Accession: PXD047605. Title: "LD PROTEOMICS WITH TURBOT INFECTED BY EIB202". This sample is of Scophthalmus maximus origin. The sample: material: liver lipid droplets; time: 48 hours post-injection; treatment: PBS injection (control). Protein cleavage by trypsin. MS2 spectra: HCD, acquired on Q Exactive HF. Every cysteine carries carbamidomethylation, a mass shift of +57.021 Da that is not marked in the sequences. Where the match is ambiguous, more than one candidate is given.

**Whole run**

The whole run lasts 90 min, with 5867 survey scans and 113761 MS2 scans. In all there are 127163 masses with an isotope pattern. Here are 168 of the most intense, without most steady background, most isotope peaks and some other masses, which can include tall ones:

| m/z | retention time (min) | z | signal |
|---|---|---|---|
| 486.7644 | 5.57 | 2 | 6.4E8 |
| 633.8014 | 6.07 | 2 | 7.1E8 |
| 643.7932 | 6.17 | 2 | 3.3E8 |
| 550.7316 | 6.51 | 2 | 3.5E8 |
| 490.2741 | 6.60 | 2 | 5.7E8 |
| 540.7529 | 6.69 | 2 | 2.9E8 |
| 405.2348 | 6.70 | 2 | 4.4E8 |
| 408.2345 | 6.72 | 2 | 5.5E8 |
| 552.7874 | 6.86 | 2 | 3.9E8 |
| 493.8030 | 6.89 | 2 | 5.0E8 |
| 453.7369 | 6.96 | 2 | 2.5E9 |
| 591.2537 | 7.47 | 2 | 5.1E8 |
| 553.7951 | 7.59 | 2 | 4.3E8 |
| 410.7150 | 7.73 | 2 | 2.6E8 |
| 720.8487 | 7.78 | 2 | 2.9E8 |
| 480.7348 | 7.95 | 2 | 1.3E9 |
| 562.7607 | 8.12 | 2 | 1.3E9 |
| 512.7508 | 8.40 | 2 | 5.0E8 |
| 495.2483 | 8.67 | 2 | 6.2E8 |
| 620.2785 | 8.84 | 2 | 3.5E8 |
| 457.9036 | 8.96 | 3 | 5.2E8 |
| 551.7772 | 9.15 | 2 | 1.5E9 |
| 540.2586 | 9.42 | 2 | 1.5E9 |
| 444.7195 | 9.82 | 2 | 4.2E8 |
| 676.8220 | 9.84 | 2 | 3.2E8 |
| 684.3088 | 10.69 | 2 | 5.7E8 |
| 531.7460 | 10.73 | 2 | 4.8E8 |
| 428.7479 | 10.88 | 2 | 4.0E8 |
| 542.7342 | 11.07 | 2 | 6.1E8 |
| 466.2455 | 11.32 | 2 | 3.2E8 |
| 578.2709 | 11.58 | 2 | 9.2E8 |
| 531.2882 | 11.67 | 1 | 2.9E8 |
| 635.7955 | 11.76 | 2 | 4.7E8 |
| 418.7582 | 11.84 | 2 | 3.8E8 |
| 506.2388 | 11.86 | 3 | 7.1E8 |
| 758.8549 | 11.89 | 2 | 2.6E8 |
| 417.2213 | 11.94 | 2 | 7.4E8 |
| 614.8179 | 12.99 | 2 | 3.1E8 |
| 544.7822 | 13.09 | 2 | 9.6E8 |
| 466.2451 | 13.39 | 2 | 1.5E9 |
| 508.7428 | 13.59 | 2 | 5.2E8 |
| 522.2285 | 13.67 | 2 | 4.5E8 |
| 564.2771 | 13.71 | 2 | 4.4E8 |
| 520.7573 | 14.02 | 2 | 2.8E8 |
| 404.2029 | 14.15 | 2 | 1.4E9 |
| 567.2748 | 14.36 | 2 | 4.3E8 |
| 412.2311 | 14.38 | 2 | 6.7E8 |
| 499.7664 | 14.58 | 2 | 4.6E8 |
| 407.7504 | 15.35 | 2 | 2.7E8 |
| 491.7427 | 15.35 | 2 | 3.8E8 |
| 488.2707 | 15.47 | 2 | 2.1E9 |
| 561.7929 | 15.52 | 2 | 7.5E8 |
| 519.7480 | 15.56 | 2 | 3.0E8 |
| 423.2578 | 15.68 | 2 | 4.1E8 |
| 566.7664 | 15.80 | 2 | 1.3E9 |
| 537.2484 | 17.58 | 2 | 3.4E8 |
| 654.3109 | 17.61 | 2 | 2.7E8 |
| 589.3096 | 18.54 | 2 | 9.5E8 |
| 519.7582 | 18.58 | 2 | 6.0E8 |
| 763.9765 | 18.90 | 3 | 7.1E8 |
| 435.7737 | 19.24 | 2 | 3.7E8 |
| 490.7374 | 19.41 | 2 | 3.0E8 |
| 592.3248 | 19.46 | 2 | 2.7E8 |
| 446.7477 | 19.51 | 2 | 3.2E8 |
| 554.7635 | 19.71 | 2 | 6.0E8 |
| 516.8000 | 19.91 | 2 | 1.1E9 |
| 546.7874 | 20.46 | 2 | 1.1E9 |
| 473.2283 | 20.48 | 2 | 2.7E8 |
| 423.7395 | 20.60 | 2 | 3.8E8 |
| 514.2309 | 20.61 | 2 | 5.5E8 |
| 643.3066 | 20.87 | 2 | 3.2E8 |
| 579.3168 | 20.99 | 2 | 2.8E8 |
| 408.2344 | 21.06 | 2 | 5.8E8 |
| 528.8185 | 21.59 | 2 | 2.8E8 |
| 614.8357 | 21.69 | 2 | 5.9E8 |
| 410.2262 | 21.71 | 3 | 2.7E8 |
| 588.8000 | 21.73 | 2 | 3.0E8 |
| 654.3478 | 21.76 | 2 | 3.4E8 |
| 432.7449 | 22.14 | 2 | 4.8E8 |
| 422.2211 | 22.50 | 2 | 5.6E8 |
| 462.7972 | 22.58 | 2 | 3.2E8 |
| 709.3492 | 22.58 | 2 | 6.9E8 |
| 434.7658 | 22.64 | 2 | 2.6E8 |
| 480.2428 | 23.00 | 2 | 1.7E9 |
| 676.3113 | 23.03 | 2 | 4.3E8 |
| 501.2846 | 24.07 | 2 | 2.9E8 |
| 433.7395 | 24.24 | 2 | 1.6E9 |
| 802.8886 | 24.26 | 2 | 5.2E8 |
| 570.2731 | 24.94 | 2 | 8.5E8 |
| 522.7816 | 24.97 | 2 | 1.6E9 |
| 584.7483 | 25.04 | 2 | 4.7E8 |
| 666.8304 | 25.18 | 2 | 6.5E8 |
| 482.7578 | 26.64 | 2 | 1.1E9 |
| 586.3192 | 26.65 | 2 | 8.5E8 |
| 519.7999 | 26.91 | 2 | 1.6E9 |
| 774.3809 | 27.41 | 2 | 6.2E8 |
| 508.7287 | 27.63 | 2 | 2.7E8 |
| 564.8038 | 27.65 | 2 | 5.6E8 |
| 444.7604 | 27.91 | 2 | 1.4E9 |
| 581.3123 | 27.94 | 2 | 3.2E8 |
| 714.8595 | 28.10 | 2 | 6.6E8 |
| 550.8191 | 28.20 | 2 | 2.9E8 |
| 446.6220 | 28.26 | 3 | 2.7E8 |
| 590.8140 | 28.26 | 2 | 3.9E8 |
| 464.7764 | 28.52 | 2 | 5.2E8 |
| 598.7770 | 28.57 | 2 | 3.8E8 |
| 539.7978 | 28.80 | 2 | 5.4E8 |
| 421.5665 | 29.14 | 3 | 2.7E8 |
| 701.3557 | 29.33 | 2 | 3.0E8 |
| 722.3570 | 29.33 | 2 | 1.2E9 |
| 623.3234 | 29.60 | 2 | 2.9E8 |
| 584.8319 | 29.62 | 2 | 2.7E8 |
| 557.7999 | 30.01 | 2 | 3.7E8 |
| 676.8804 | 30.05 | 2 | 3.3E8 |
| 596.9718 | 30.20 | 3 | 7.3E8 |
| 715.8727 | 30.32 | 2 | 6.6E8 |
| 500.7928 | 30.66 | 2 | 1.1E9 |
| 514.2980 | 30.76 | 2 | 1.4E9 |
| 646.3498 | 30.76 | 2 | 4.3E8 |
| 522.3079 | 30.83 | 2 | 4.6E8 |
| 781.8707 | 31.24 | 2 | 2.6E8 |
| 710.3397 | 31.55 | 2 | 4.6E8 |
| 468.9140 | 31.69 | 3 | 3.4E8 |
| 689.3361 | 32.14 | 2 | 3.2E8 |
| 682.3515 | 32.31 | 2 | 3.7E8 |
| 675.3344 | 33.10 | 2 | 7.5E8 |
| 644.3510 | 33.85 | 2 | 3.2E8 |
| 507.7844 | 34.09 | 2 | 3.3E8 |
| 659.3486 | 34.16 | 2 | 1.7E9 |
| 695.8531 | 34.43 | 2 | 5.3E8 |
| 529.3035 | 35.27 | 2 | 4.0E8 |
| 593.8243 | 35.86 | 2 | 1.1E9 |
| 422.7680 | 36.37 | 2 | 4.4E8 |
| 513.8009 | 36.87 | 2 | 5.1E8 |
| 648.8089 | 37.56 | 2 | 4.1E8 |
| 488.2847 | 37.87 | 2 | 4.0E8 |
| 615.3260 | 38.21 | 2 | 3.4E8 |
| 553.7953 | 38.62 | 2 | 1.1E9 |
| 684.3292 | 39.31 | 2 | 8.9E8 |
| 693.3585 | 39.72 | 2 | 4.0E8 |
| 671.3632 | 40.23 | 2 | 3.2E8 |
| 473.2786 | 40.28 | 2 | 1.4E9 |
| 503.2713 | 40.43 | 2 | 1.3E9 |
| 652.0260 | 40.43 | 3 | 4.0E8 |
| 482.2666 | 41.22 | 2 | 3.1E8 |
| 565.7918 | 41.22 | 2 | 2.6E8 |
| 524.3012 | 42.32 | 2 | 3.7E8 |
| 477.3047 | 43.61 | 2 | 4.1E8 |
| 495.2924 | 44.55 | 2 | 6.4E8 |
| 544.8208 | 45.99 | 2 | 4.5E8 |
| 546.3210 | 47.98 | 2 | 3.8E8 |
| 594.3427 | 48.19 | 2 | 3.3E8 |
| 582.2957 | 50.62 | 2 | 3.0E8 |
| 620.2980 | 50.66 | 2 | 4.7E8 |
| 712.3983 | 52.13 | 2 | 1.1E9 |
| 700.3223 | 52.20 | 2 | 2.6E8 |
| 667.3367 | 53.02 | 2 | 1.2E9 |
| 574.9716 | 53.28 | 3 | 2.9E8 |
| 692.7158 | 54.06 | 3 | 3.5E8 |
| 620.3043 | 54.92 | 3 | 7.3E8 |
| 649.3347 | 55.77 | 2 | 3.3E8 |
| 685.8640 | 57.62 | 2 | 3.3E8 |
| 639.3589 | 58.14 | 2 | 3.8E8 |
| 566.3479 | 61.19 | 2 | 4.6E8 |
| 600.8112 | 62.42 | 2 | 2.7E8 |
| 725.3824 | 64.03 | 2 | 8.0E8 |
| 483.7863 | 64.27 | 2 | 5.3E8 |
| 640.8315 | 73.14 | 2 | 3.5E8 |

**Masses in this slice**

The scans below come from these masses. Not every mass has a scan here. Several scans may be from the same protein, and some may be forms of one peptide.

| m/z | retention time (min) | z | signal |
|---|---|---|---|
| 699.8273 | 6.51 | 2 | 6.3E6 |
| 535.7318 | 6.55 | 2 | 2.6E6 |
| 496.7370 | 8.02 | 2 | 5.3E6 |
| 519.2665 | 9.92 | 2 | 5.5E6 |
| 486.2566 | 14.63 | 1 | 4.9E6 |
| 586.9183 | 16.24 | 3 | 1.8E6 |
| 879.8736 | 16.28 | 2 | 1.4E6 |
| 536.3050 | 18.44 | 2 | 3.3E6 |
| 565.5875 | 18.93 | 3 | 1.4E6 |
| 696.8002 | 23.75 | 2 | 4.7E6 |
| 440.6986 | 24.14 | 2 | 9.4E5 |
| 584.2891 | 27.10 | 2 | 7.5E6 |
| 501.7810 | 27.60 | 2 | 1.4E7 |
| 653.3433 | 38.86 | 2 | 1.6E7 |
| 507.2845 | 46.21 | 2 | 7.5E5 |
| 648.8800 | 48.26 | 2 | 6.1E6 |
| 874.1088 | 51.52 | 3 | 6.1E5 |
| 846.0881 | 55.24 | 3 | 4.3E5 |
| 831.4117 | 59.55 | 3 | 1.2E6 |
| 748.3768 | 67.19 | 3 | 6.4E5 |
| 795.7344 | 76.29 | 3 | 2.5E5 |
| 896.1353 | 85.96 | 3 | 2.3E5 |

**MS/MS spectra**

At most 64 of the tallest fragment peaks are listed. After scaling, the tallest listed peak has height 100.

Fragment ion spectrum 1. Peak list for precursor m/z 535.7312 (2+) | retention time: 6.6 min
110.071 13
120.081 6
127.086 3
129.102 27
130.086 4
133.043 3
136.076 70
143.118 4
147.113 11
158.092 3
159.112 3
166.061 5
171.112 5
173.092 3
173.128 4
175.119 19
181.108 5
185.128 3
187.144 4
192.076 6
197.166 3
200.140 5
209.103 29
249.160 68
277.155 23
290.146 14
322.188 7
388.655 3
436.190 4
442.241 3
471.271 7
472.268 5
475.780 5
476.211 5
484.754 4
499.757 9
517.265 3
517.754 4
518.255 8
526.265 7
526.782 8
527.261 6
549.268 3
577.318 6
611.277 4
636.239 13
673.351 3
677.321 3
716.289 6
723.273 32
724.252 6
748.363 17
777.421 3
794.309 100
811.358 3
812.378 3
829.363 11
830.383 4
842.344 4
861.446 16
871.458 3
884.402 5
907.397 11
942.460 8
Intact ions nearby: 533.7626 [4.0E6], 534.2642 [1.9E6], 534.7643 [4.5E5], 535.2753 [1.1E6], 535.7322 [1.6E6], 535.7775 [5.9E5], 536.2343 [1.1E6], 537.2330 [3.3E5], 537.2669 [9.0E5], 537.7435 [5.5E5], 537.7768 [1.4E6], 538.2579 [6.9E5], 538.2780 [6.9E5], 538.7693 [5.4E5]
Peak labels:
ion	m/z
y1 +R	175.12
y2 +D	290.15
y4 +AD	476.21
y5 +C	636.24
y6 +S	723.27
y7 +A	794.31
y8 +L	907.40
b2 +YL	277.16
y1-NH3	158.09
y7-H2O^2	388.66
a2	249.16
int(LA)	185.13
C(cam) immonium	133.04
Y immonium	136.08
Putative peptide: YLASCADDR
Confidence: 0.99
Close rivals: n/a
Protein: Transducin beta-like protein 2 (tbl2, A0A8D3A6N7)
Probably mixed in: AHIAQLCEK (2+), giving y1 147.11, b2 209.10, b3 322.19, y3 436.19, y4 549.27, y6 748.36, y7 861.45

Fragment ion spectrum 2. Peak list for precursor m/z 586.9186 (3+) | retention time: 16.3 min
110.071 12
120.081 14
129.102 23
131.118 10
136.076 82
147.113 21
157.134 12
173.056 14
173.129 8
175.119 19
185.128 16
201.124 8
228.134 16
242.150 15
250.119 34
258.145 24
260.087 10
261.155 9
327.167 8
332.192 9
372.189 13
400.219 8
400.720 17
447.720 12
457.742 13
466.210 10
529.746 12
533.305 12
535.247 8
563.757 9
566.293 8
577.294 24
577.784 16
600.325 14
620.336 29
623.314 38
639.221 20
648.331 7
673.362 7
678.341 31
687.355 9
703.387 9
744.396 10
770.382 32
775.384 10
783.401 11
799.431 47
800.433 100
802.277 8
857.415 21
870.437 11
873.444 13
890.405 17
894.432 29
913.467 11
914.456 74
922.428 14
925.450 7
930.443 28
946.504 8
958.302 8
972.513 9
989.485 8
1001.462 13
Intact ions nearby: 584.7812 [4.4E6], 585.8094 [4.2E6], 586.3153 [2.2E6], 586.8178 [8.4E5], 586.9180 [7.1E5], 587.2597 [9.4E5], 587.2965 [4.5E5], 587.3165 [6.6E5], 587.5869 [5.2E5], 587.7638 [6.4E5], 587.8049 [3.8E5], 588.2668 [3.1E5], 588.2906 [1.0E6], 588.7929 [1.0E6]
Peak labels:
ion	m/z
y1 +R	175.12
y5	533.31
y6 +S	620.34
y7 +Y	783.40
y8 +S	870.44
b5	639.22
b6 +Y	802.28
H immonium	110.07
Y immonium	136.08
Putative peptide: HCEPDYSSYSSTIGR
Confidence: 0.99
Close rivals: n/a
Protein: Properdin (LOC118289100, A0A8D3D3Y0)
Probably mixed in: VTVEAAEAVQR (2+), giving b2 201.12, y6 673.36, y7 744.40, y8 873.44, y9 972.51

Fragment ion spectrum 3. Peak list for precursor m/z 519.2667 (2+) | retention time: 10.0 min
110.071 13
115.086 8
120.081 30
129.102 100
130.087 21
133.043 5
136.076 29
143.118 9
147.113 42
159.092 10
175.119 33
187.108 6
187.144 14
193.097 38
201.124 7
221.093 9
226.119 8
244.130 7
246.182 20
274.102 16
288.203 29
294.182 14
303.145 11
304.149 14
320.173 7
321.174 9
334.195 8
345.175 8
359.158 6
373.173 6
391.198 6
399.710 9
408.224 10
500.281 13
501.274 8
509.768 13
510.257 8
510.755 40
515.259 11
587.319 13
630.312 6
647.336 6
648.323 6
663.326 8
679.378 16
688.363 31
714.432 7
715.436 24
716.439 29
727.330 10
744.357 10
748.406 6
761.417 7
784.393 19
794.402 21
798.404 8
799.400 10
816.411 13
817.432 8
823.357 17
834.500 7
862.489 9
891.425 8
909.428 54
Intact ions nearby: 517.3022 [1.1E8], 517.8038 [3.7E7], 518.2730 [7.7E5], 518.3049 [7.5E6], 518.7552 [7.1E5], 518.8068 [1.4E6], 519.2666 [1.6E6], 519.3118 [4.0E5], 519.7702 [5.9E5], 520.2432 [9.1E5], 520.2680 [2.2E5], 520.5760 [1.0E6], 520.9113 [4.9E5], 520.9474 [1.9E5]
Peak labels:
ion	m/z
y1 +K	147.11
y2 +F	294.18
y3 +N	408.22
y6 +GTL	679.38
y7 +D	794.40
y8 +D	909.43
b2 +KD	244.13
b3 +D	359.16
b6 +GTL	630.31
b7 +N	744.36
b8 +F	891.43
y1-H2O	129.10
y1-NH3	130.09
y3-NH3	391.20
b2-H2O	226.12
b7-NH3	727.33
p-H2O^2	510.26
p-NH3^2	510.76
int(DGT)	274.10
F immonium	120.08
Putative peptide: KDDGTLNFK
Confidence: 0.99
Close rivals: n/a
Protein: Transducin beta-like protein 2 (tbl2, A0A8D3A6N7)

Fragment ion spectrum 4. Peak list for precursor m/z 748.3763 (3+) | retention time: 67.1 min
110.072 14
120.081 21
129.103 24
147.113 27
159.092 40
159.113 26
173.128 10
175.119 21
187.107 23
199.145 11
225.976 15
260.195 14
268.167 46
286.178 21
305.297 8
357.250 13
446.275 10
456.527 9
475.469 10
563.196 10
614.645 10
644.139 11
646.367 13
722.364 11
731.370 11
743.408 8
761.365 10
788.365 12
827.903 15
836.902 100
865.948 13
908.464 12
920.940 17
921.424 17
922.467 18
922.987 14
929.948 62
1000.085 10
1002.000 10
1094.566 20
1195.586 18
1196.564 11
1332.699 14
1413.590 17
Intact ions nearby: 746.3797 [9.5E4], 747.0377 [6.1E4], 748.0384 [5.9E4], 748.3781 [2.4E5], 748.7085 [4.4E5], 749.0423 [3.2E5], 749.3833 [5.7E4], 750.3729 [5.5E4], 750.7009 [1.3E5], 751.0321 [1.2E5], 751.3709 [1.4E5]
Peak labels:
ion	m/z
y1 +K	147.11
y2 +L	260.20
y3 +W	446.28
y5 +AE	646.37
y7 +FD	908.46
y9 +SV	1094.57
y10 +T	1195.59
y13^2 +DQH	788.37
y14^2 +P	836.90
y15^2 +W	929.95
b2 +VS	187.11
b3 +V	286.18
y1-H2O	129.10
y14-H2O^2	827.90
y15-H2O^2	920.94
y15-NH3^2	921.42
b3-H2O	268.17
a2	159.11
int(VV)	199.15
H immonium	110.07
F immonium	120.08
W immonium	159.09
Putative peptide: VSVVWPDQHTSVFDAEWLK
Confidence: 0.99
Close rivals: n/a
Protein: gamma-butyrobetaine dioxygenase (bbox1, A0A8D3CN63)

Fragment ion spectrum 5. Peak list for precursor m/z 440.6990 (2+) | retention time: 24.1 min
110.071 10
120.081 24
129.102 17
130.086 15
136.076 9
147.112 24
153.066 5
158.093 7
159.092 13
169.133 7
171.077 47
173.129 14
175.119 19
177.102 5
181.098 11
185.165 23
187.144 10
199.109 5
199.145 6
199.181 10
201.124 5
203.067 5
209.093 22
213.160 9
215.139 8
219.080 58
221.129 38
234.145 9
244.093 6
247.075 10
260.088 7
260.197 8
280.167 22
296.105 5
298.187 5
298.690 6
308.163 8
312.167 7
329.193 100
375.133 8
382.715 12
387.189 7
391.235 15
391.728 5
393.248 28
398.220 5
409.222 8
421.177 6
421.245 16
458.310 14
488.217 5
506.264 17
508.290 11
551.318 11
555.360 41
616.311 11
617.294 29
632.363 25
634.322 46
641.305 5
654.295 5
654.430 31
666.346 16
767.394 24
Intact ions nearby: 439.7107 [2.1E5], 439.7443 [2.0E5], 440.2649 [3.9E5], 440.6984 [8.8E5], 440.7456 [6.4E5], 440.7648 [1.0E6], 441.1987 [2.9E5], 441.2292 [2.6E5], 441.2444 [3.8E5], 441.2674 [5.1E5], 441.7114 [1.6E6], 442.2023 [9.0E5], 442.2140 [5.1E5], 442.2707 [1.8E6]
Peak labels:
ion	m/z
y1 +K	147.11
y2 +L	260.20
y3 +M	391.24
y4 +D	506.26
y5 +Q	634.32
b2 +DM	247.08
b3 +Q	375.13
y1-H2O	129.10
y1-NH3	130.09
y5-H2O	616.31
y5-NH3	617.29
a2	219.08
int(QDML)	488.22
Putative peptide: DMQDMLK
Confidence: 0.99
Close rivals: n/a
Protein: Transducin beta-like protein 2 (tbl2, A0A8D3A6N7)

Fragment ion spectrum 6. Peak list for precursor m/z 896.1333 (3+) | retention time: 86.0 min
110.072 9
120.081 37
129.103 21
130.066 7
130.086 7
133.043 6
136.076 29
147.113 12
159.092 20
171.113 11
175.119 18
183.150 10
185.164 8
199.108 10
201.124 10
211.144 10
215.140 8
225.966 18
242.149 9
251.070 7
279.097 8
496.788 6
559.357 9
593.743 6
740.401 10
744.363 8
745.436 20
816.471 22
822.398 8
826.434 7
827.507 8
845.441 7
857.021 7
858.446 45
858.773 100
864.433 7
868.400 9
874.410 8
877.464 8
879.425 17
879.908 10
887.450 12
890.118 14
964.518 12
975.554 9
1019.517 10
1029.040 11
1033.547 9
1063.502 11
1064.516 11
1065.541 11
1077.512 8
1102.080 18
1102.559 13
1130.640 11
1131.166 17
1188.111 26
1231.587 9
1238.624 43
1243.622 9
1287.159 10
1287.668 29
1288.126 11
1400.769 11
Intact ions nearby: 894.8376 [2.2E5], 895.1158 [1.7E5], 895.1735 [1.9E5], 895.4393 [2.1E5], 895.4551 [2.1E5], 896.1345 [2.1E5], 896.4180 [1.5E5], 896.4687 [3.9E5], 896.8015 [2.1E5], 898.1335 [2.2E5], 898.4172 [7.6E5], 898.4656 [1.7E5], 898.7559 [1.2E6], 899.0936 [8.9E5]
Peak labels:
ion	m/z
y1 +R	175.12
y5	559.36
y6 +W	745.44
y7 +A	816.47
y17^2	964.52
y19^2 +FQ	1102.08
y21^2 +GD	1188.11
y22^2 +T	1238.62
y23^2 +P	1287.16
b2 +IP	211.14
b16^2	879.43
b19^2 +LAW	1064.52
a2	183.15
p-H2O^3	890.12
F immonium	120.08
W immonium	159.09
y23^2 iso1	1287.67
Putative peptide: IPTGDFQEVLRDDEAALAWLSALR
Confidence: 0.90
Close rivals: n/a
Protein: gamma-butyrobetaine dioxygenase (bbox1, A0A8D3CN63)

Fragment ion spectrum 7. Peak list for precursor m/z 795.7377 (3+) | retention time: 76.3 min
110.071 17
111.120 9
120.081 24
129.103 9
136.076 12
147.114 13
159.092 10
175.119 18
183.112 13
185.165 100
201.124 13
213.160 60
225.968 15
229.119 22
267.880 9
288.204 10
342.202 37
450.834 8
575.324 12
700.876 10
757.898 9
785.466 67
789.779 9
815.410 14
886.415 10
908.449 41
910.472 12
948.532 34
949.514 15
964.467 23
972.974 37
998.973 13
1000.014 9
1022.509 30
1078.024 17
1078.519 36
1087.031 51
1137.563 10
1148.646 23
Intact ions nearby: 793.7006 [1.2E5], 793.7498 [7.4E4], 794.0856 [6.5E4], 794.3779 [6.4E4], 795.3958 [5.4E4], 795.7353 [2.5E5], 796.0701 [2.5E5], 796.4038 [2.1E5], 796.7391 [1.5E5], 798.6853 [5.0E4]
Peak labels:
ion	m/z
y1 +R	175.12
y2 +L	288.20
y4 +TW	575.32
y6 +PL	785.47
y7 +Y	948.53
y9 +SL	1148.65
y13^2	757.90
y14^2 +D	815.41
y15^2 +W	908.45
y16^2 +E	972.97
y17^2 +V	1022.51
y18^2 +E	1087.03
b2 +LV	213.16
b3 +E	342.20
y16-NH3^2	964.47
y18-H2O^2	1078.02
y18-NH3^2	1078.52
a2	185.17
int(SL-H2O)	183.11
int(SL)	201.12
int(VE)	229.12
H immonium	110.07
Y immonium	136.08
W immonium	159.09
Putative peptide: LVEVEWDDGGHSLYPLTWLR
Confidence: 0.99
Close rivals: n/a
Protein: gamma-butyrobetaine dioxygenase (bbox1, A0A8D3CN63)

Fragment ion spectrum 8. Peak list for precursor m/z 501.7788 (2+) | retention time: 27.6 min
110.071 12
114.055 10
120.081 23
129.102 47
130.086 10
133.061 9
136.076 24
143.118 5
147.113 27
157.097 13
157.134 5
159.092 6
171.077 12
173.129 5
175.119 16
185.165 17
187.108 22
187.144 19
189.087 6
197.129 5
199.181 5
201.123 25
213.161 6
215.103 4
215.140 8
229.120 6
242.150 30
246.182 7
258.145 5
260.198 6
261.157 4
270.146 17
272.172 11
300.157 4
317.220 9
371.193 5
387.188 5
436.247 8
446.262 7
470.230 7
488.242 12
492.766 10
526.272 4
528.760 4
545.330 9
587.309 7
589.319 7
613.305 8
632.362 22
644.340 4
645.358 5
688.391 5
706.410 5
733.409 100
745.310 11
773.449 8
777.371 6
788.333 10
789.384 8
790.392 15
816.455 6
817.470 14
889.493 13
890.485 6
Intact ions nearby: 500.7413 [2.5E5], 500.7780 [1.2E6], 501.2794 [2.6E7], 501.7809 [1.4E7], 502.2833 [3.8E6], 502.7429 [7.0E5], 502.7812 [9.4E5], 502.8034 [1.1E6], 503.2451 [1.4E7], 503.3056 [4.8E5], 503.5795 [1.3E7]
Peak labels:
ion	m/z
y1 +K	147.11
y2 +V	246.18
y3 +A	317.22
y4 +E	446.26
y5 +V	545.33
y6 +S	632.36
y7 +T	733.41
y9 +GV	889.49
b1 +[Acetyl]-A	114.06
b2 +G	171.08
b3 +V	270.15
b4 +T	371.19
y1-H2O	129.10
y1-NH3	130.09
y9-H2O^2	436.25
a3	242.15
int(GVT)	258.15
int(VEA)	300.16
int(SVEA)	387.19
Putative peptide: [Acetyl]-AGVTSVEAVK
Confidence: 0.99
Close rivals: n/a
Protein: Tropomyosin 1 (TPM1, A0A8D3EE90)

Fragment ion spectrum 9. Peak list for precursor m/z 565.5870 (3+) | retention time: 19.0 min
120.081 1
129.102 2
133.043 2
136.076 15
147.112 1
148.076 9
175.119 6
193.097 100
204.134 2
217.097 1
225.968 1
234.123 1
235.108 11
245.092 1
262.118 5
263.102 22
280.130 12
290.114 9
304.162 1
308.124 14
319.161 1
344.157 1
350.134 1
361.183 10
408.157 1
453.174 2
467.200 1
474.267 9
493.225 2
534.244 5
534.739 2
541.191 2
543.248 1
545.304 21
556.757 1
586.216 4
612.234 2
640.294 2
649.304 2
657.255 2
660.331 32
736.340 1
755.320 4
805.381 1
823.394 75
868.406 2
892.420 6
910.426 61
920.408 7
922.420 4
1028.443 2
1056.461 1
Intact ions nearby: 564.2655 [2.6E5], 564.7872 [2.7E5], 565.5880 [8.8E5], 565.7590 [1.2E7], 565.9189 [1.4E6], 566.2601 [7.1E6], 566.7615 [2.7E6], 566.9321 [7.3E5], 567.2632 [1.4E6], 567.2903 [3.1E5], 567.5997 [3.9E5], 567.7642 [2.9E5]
Peak labels:
ion	m/z
y1 +K	147.11
y2 +G	204.13
y3 +N[Deamidated]	319.16
y5 +SS	493.23
y6 +F	640.29
y7 +D	755.32
y8 +I	868.41
y9 +C	1028.44
b5	467.20
y1-H2O	129.10
b7-H2O	649.30
b9-H2O	922.42
F immonium	120.08
C(cam) immonium	133.04
Putative peptide: GHSANVTCIDFSSN[Deamidated]GK
Confidence: 0.90
Close rivals: n/a
Protein: Transducin beta-like protein 2 (tbl2, A0A8D3A6N7)

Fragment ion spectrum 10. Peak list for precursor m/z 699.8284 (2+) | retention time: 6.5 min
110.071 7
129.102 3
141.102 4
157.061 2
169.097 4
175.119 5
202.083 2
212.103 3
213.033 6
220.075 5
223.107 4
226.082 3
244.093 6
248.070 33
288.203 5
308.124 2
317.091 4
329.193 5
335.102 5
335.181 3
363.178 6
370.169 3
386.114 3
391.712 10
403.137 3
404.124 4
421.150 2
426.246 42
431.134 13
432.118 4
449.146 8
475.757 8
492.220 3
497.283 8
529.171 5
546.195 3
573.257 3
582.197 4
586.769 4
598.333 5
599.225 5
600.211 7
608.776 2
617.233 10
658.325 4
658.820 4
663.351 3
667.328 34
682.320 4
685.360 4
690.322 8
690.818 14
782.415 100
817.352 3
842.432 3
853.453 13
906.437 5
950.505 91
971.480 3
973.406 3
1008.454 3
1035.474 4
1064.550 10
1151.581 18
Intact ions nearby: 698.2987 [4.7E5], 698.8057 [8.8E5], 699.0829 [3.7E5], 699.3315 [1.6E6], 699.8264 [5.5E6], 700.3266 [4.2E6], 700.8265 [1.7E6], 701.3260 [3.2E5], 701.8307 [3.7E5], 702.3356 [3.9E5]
Peak labels:
ion	m/z
y1 +R	175.12
y3 +PG	329.19
y4 +P	426.25
y5 +A	497.28
y6 +T	598.33
y7 +S	685.36
y8 +P	782.42
y8^2	391.71
y9 +A	853.45
y10 +P	950.51
y10^2	475.76
y11 +N	1064.55
y12 +S	1151.58
b2 +SC	248.07
b3 +S	335.10
b4 +N	449.15
b5 +P	546.20
b6 +A	617.23
b10	973.41
b3-H2O	317.09
b4-H2O	431.13
b4-NH3	432.12
b5-NH3	529.17
b6-H2O	599.23
b6-NH3	600.21
a2	220.08
a4	421.15
p-H2O^2	690.82
int(PA-CO)	141.10
int(PA)	169.10
int(SN)	202.08
int(NP)	212.10
Putative peptide: SCSNPAPSTAPPGR
Confidence: 0.99
Close rivals: n/a
Protein: Properdin (LOC118289100, A0A8D3D3Y0)

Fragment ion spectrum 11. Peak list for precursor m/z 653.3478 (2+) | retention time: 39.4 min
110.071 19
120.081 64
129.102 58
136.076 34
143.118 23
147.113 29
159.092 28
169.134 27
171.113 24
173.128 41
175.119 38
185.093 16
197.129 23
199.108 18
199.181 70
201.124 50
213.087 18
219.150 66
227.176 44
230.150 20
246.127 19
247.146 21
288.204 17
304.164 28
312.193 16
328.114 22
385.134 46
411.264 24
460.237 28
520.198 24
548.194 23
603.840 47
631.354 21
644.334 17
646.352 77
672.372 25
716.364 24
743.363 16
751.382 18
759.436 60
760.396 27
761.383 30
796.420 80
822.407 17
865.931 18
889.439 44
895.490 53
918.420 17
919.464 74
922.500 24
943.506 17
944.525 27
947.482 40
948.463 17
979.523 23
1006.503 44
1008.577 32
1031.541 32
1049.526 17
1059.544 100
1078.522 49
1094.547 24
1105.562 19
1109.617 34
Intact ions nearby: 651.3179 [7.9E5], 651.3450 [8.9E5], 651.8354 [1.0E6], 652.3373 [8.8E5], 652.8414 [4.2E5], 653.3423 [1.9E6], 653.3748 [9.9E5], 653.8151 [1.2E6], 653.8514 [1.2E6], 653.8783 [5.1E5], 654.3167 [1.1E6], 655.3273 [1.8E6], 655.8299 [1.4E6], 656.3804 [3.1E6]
Peak labels:
ion	m/z
y1 +R	175.12
y5	631.35
y6 +E	760.40
y7 +E	889.44
y9 +GL	1059.54
b2 +FV	247.15
b3 +G	304.16
y6-NH3	743.36
a2	219.15
p-H2O^2	644.33
F immonium	120.08
Putative peptide: FVGLEELQQSR
Confidence: 0.90
Close rivals: n/a
Protein: Essential for reactive oxygen species protein (CYBC1, A0A2U9CL79)

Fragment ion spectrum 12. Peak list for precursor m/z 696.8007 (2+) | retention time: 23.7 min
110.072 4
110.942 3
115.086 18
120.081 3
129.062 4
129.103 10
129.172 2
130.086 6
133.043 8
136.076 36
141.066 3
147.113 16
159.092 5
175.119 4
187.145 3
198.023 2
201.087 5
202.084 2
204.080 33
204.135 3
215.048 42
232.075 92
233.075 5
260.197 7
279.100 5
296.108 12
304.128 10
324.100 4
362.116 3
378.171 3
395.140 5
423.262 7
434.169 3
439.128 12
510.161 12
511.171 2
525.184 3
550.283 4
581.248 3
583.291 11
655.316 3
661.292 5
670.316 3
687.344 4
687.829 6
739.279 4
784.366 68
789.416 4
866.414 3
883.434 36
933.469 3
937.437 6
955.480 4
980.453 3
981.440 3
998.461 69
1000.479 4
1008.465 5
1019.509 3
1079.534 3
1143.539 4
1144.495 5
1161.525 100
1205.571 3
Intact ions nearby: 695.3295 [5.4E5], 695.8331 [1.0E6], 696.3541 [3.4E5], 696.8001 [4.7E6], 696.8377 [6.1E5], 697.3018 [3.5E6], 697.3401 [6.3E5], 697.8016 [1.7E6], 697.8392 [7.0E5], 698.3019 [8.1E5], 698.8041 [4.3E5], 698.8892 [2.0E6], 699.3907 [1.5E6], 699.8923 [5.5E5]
Peak labels:
ion	m/z
y1 +K	147.11
y2 +L	260.20
y3 +Y	423.26
y4 +C	583.29
y6 +SN	784.37
y7 +V	883.43
y8 +D	998.46
y9 +Y	1161.53
b2 +AC	232.08
b3 +Y	395.14
b4 +D	510.16
y1-H2O	129.10
y1-NH3	130.09
y7-NH3	866.41
y8-H2O	980.45
y8-NH3	981.44
y9-NH3	1144.50
a2	204.08
int(SN)	202.08
int(YD)	279.10
int(CY-CO)	296.11
int(CY)	324.10
int(SNC)	362.12
int(CYD)	439.13
C(cam) immonium	133.04
Y immonium	136.08
Putative peptide: ACYDVSNCYLK
Confidence: 0.99
Close rivals: n/a
Protein: Properdin (LOC118289100, A0A8D3D3Y0)

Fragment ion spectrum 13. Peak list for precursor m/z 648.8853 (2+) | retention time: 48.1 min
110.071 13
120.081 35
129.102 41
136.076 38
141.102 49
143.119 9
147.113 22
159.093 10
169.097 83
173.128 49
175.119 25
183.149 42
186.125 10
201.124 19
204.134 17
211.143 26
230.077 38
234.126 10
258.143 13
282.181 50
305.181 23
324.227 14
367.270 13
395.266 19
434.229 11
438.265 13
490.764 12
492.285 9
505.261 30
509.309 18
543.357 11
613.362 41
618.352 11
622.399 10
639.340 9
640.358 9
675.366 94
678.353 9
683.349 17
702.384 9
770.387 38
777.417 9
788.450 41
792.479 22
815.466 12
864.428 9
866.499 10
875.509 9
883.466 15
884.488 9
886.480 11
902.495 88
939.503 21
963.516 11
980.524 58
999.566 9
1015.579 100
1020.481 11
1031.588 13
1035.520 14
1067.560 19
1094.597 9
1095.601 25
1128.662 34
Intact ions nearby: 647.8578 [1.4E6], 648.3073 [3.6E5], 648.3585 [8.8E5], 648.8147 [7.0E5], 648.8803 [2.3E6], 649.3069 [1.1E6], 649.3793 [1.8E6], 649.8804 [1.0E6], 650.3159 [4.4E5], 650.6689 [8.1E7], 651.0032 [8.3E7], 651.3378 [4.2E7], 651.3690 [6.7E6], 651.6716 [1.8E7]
Peak labels:
ion	m/z
y1 +K	147.11
y2 +G	204.13
y3 +T	305.18
y4 +E	434.23
y5 +A	505.26
y6 +I	618.35
y7 +G	675.37
y8 +I	788.45
y9 +N	902.50
y10 +L	1015.58
y11 +I	1128.66
y12^2 +P	613.36
b2 +AP	169.10
b3 +I	282.18
b4 +L	395.27
b5 +N	509.31
b6 +I	622.40
y1-H2O	129.10
y2-H2O	186.13
y9-H2O	884.49
b5-NH3	492.29
a2	141.10
a4	367.27
int(PI-CO)	183.15
int(PI)	211.14
int(PIL)	324.23
Putative peptide: APILNIGIAETGK
Confidence: 0.90
Close rivals: n/a
Protein: Transducin beta-like protein 2 (tbl2, A0A8D3A6N7)
Probably mixed in: NDSPLSYMTLR (2+), giving y1 175.12, b2 230.08, y6 770.39, y7 883.47, y8 980.52, y9 1067.56

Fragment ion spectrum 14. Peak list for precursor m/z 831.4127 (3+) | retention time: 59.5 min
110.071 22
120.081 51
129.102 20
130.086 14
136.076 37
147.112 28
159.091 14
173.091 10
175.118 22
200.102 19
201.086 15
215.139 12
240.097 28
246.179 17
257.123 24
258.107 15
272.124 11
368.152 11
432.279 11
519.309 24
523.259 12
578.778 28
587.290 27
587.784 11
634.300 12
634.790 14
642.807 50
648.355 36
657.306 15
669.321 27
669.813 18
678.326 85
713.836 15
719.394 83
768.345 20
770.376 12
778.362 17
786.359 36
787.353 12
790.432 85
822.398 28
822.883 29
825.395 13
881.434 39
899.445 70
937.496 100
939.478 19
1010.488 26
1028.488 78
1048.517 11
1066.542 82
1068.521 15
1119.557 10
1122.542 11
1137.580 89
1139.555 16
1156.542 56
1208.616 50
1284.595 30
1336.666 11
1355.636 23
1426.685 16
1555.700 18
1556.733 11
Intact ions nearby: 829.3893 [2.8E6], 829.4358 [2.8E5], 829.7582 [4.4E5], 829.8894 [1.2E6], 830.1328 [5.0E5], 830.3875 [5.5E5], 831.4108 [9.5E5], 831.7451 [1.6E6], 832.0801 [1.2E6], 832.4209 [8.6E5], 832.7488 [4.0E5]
Peak labels:
ion	m/z
y1 +K	147.11
y2 +V	246.18
y4 +SV	432.28
y5 +S	519.31
y6 +E	648.36
y7 +A	719.39
y8 +A	790.43
y9 +F	937.50
y10 +E	1066.54
y11 +A	1137.58
y12 +A	1208.62
y13 +Q	1336.67
b6	786.36
b7 +I	899.45
b8 +E	1028.49
b9 +Q	1156.54
b9^2	578.78
b10 +Q	1284.60
b10^2	642.81
b11 +A	1355.64
b11^2	678.33
b12 +A	1426.69
b12^2	713.84
b13 +E	1555.70
b13^2	778.36
y1-H2O	129.10
y1-NH3	130.09
y10-H2O	1048.52
y11-H2O	1119.56
b6-H2O	768.35
b7-H2O	881.43
b8-H2O	1010.49
b10-NH3^2	634.30
b11-H2O^2	669.32
b11-NH3^2	669.81
p-H2O^3	825.40
int(AE-CO)	173.09
int(QA)	200.10
int(AE)	201.09
int(EQ-H2O)	240.10
int(QQ)	257.12
int(EQ)	258.11
int(AAE)	272.12
F immonium	120.08
Putative peptide: EEIREEIEQQAAEFAAESSVVK
Confidence: 0.99
Close rivals: n/a
Protein: Transducin beta-like protein 2 (tbl2, A0A8D3A6N7)

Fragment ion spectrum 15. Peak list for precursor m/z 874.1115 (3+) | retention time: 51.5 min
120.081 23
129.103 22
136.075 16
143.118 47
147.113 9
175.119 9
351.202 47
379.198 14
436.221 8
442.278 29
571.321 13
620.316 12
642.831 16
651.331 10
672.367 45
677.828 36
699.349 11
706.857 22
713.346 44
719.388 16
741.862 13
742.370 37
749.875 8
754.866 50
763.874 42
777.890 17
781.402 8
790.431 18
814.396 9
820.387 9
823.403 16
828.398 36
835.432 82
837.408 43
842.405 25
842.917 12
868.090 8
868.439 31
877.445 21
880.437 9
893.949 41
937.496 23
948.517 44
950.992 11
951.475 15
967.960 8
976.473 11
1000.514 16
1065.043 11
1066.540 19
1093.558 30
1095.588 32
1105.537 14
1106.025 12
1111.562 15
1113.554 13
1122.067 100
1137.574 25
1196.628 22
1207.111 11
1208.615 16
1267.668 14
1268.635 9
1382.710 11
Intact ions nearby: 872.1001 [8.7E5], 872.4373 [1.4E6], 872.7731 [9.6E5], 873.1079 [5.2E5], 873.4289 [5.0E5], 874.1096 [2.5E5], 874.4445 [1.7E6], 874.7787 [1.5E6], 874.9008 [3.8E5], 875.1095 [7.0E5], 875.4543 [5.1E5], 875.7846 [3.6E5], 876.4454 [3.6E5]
Against scan 14, this peptide measures about 128.10 Da heavier. The peaks in common include scan 14's y1, y7, y8, y9, y10, y11 and y12. Shifted by that mass, divided by the ion's charge: that scan's b9^2 to 642.83 (b10^2 here), b10^2 to 706.86 (b11^2 here), b11^2 to 742.37 (b12^2 here), b12^2 to 777.89 (b13^2 here), b13^2 to 842.41 (b14^2 here).
Peak labels:
ion	m/z
y1 +K	147.11
y7	719.39
y8 +A	790.43
y9 +F	937.50
y10 +E	1066.54
y11 +A	1137.57
y12 +A	1208.62
b10^2	642.83
b11^2 +Q	706.86
b12^2 +A	742.37
b13^2 +A	777.89
b14^2 +E	842.41
b16^2 +FA	951.48
y1-H2O	129.10
p-H2O^3	868.09
p-NH3^3	868.44
F immonium	120.08
Putative peptide: KEEIREEIEQQAAEFAAESSVVK
Confidence: 0.90
Close rivals: n/a
Protein: Transducin beta-like protein 2 (tbl2, A0A8D3A6N7)

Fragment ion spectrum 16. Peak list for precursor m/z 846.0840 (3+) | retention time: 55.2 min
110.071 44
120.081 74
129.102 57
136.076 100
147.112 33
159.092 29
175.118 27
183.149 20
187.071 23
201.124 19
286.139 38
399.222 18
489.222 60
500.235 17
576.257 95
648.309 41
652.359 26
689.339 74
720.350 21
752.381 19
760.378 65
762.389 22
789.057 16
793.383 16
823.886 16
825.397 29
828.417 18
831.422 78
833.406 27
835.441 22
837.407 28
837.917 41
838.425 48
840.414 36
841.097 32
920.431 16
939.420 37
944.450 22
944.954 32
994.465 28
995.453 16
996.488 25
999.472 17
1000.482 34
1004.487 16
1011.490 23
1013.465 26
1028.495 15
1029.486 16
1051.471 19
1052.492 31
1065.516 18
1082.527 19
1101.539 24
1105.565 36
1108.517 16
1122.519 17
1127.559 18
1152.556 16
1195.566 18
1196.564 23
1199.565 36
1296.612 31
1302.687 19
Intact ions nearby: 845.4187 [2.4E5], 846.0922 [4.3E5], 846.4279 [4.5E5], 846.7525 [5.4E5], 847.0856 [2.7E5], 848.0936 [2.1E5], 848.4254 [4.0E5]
Peak labels:
ion	m/z
y1 +R	175.12
y4 +PCG	489.22
y5 +S	576.26
y6 +I	689.34
y7 +A	760.38
y8 +A	831.42
y9 +Y	994.47
y11 +NS	1195.57
y12 +T	1296.61
b2 +GE	187.07
b3 +V	286.14
b4 +L	399.22
b11	1127.56
b7-H2O	652.36
p-NH3^3	840.41
Y immonium	136.08
y11 iso1	1196.56
Putative peptide: GEVLASINTNQITNSYAAISPCGR
Confidence: 0.98
Close rivals: n/a
Protein: Transducin beta-like protein 2 (tbl2, A0A8D3A6N7)

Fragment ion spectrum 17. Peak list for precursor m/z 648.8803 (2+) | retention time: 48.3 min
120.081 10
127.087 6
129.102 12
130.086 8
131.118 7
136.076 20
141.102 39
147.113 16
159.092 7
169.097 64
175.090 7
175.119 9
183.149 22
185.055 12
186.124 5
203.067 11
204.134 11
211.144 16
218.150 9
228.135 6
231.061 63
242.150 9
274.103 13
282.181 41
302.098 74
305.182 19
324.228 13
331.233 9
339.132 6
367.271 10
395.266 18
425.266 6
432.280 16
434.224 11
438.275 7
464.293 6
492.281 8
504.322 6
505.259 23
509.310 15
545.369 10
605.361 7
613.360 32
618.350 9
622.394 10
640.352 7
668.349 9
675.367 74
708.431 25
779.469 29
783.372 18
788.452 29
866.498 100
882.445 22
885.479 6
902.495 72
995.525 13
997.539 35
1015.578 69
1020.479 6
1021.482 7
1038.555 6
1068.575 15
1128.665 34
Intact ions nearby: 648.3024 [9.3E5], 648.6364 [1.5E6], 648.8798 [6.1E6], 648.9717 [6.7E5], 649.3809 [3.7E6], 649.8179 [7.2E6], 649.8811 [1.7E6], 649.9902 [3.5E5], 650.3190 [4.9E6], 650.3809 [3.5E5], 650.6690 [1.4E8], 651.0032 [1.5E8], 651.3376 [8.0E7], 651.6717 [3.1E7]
The same precursor as scan 13 and at about the same time. The peaks in common include scan 13's y5, y6, y7, y8, y9, y10, y11 and y12^2.
Peak labels:
ion	m/z
y1 +K	147.11
y2 +G	204.13
y3 +T	305.18
y4 +E	434.22
y5 +A	505.26
y6 +I	618.35
y7 +G	675.37
y8 +I	788.45
y9 +N	902.50
y10 +L	1015.58
y11 +I	1128.67
y12^2 +P	613.36
b2 +AP	169.10
b3 +I	282.18
b4 +L	395.27
b5 +N	509.31
b6 +I	622.39
y1-H2O	129.10
y1-NH3	130.09
y2-H2O	186.12
y9-NH3	885.48
b5-NH3	492.28
b6-NH3	605.36
a2	141.10
a4	367.27
int(PI-CO)	183.15
int(PI)	211.14
int(LN)	228.14
int(GIA)	242.15
int(PIL)	324.23
Putative peptide: APILNIGIAETGK
Confidence: 0.99
Close rivals: n/a
Protein: Transducin beta-like protein 2 (tbl2, A0A8D3A6N7)
Probably mixed in: DDAMSAYITLAK (2+), giving y2 218.15, b2 231.06, b3 302.10, y3 331.23, y4 432.28, y5 545.37, y6 708.43, y7 779.47, y8 866.50, y9 997.54, y10 1068.58

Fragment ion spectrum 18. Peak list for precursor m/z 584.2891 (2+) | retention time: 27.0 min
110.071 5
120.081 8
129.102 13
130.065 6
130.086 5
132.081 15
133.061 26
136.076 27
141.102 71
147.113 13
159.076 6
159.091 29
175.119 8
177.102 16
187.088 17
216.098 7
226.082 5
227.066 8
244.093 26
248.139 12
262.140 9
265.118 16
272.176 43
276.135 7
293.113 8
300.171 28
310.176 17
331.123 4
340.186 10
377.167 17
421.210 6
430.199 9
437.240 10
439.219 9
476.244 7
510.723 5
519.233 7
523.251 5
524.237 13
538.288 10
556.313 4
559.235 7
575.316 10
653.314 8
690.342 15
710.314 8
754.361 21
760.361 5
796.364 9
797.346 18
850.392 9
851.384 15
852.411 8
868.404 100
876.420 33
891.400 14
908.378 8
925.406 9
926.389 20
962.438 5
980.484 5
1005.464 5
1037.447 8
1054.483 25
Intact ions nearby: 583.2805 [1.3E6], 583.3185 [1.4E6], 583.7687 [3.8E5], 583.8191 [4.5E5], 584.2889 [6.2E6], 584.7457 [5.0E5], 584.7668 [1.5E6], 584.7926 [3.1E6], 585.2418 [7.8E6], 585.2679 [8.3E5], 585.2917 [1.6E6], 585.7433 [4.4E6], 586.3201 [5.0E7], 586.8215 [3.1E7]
Peak labels:
ion	m/z
y1 +K	147.11
y2 +Y	310.18
y3 +E	439.22
y4 +V	538.29
y5 +D	653.31
y6 +T	754.36
y7 +N	868.40
y8 +W	1054.48
b2 +LW	300.17
y1-H2O	129.10
y1-NH3	130.09
y3-H2O	421.21
y7-H2O	850.39
y7-NH3	851.38
y8-NH3^2	519.23
a2	272.18
int(NT)	216.10
int(NTD)	331.12
Y immonium	136.08
W immonium	159.09
Putative peptide: LWNTDVEYK
Confidence: 0.99
Close rivals: n/a
Protein: Transducin beta-like protein 2 (tbl2, A0A8D3A6N7)
Probably mixed in: YEWDVTEAR (2+), giving y1 175.12, b2 293.11, y4 476.24, y5 575.32, y6 690.34, y7 876.42, y8 1005.46

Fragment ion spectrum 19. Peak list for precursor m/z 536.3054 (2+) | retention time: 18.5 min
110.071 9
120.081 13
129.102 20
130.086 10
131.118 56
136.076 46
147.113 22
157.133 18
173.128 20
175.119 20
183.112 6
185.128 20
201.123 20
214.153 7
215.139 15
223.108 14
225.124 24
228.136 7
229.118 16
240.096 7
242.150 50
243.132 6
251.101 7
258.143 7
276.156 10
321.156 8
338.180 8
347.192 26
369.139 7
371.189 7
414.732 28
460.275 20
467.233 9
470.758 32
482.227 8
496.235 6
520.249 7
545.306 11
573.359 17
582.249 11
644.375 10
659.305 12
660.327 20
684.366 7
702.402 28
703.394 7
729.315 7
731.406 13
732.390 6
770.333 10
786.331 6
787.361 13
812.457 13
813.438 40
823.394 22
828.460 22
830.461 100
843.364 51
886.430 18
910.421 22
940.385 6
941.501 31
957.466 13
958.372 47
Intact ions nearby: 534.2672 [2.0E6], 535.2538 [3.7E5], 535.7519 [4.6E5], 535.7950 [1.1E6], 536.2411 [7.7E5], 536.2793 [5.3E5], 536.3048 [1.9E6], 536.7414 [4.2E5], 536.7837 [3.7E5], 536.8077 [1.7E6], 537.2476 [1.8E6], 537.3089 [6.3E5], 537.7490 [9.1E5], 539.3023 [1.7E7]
Peak labels:
ion	m/z
y1 +K	147.11
y2 +E	276.16
y3 +A	347.19
y4 +L	460.28
y5 +L	573.36
y6 +E	702.40
y7 +Q	830.46
b2 +LQ	242.15
y1-H2O	129.10
y1-NH3	130.09
y2-H2O	258.14
y7-H2O	812.46
y7-NH3	813.44
y8-NH3	941.50
y8-H2O^2	470.76
b2-NH3	225.12
b4-NH3	482.23
a2	214.15
int(QEL)	371.19
Putative peptide: LQQELLAEK
Confidence: 0.99
Close rivals: n/a
Protein: Tropomyosin 1 (TPM1, A0A8D3EE90)
Probably mixed in: YSYDALGER (2+), giving y1 175.12, b2 251.10, y5 545.31, y6 660.33, b7 770.33, y7 823.39, y8 910.42

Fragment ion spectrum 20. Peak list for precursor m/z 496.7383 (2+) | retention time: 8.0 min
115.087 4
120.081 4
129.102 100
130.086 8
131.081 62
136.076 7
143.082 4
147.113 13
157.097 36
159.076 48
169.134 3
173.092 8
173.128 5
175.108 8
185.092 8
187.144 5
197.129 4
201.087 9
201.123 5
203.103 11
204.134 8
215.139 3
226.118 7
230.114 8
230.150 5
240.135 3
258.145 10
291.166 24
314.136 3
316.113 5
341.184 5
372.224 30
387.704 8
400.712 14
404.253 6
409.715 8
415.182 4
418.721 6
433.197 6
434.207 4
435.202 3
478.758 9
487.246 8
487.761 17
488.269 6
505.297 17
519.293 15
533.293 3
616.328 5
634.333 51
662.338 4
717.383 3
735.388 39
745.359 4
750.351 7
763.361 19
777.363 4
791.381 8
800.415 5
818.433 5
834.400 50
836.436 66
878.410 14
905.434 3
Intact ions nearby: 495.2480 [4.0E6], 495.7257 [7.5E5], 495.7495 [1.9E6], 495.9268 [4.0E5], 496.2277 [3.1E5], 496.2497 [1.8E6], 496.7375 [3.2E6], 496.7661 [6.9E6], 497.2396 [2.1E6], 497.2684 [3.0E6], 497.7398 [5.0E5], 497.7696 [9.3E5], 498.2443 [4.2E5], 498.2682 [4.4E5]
Peak labels:
ion	m/z
y1 +K	147.11
y3 +PQ	372.22
y4 +F	519.29
y6 +ED	763.36
y7 +A	834.40
y8 +A	905.43
b2 +SA	159.08
b3 +A	230.11
y1-H2O	129.10
y1-NH3	130.09
y2-NH3	258.15
a2	131.08
int(AED)	316.11
F immonium	120.08
Putative peptide: SAAEDFPQK
Confidence: 0.99
Close rivals: n/a
Protein: Transducin beta-like protein 2 (tbl2, A0A8D3A6N7)
Probably mixed in: GVTTETISGK (2+), giving b2 157.10, y2 204.13, y3 291.17, y4 404.25, y5 505.30, y7 735.39, y8 836.44

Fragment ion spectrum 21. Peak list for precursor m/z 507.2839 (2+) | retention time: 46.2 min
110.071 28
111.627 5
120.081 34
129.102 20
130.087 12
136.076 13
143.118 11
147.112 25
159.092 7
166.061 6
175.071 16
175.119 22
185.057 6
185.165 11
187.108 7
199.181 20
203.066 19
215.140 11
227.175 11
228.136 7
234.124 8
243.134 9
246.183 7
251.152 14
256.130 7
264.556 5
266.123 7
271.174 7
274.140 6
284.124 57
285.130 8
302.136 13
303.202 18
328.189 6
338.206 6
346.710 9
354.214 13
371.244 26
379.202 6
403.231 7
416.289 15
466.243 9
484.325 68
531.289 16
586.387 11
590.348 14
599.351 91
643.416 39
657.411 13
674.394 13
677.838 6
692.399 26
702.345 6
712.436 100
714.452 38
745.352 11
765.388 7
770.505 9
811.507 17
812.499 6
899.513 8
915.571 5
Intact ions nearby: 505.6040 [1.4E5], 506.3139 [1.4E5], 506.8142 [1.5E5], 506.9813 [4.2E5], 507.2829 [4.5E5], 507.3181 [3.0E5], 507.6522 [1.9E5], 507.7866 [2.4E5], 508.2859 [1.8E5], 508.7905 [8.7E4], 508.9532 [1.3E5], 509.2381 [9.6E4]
Peak labels:
ion	m/z
y1 +R	175.12
y3 +PV	371.24
y4 +L	484.33
y5 +D	599.35
y6 +L	712.44
y7 +V	811.51
b2 +DS	203.07
b3 +V	302.14
y3-NH3	354.21
b2-H2O	185.06
b3-H2O	284.12
a2	175.07
a3	274.14
int(SV)	187.11
int(VLD)	328.19
Putative peptide: DSVLDLPVR
Confidence: 0.99
Close rivals: n/a
Protein: gamma-butyrobetaine dioxygenase (bbox1, A0A8D3CN63)

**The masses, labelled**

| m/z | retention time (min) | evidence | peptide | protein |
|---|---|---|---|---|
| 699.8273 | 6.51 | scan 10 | SCSNPAPSTAPPGR | Properdin (A0A8D3D3Y0) |
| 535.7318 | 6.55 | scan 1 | YLASCADDR | tbl2 |
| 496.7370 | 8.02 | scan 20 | SAAEDFPQK | tbl2 |
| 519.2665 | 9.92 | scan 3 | KDDGTLNFK | tbl2 |
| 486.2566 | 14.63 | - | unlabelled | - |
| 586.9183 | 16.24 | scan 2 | HCEPDYSSYSSTIGR | Properdin (A0A8D3D3Y0) |
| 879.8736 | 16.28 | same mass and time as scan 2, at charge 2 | HCEPDYSSYSSTIGR | Properdin (A0A8D3D3Y0) |
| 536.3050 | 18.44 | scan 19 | LQQELLAEK | TPM1 |
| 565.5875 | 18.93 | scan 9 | GHSANVTCIDFSSN[Deamidated]GK | tbl2 |
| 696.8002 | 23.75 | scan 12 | ACYDVSNCYLK | Properdin (A0A8D3D3Y0) |
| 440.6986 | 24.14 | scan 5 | DMQDMLK | tbl2 |
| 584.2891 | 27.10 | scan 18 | LWNTDVEYK | tbl2 |
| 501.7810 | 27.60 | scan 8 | [Acetyl]-AGVTSVEAVK | TPM1 |
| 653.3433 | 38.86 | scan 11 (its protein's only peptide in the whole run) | FVGLEELQQSR | CYBC1 (rests on one peptide) |
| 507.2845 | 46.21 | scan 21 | DSVLDLPVR | bbox1 |
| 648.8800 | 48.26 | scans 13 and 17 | APILNIGIAETGK | tbl2 |
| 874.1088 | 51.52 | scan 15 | KEEIREEIEQQAAEFAAESSVVK | tbl2 |
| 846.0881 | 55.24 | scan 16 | GEVLASINTNQITNSYAAISPCGR | tbl2 |
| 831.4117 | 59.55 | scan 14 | EEIREEIEQQAAEFAAESSVVK | tbl2 |
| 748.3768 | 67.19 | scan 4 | VSVVWPDQHTSVFDAEWLK | bbox1 |
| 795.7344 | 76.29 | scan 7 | LVEVEWDDGGHSLYPLTWLR | bbox1 |
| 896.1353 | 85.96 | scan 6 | IPTGDFQEVLRDDEAALAWLSALR | bbox1 |

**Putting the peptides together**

- Scans 1, 3, 5, 9, 13, 14, 15, 16, 17, 18 and 20: 10 peptides of Transducin beta-like protein 2 (tbl2, A0A8D3A6N7). These scans cover residues 28-50, 85-109, 166-183, 186-198, 216-239, 302-310 and 405-411 of its 442 residues.
- Scans 2, 10 and 12: 3 peptides of Properdin (LOC118289100, A0A8D3D3Y0). These scans cover residues 392-405, 540-550 and 577-591 of its 631 residues.
- Scans 4, 6, 7 and 21: 4 peptides of gamma-butyrobetaine dioxygenase (bbox1, A0A8D3CN63). These scans cover residues 104-123, 163-181, 211-234 and 386-394 of its 476 residues.
- Scans 8 and 19: 2 peptides of Tropomyosin 1 (TPM1, A0A8D3EE90). These scans cover residues 82-91 and 111-119 of its 328 residues.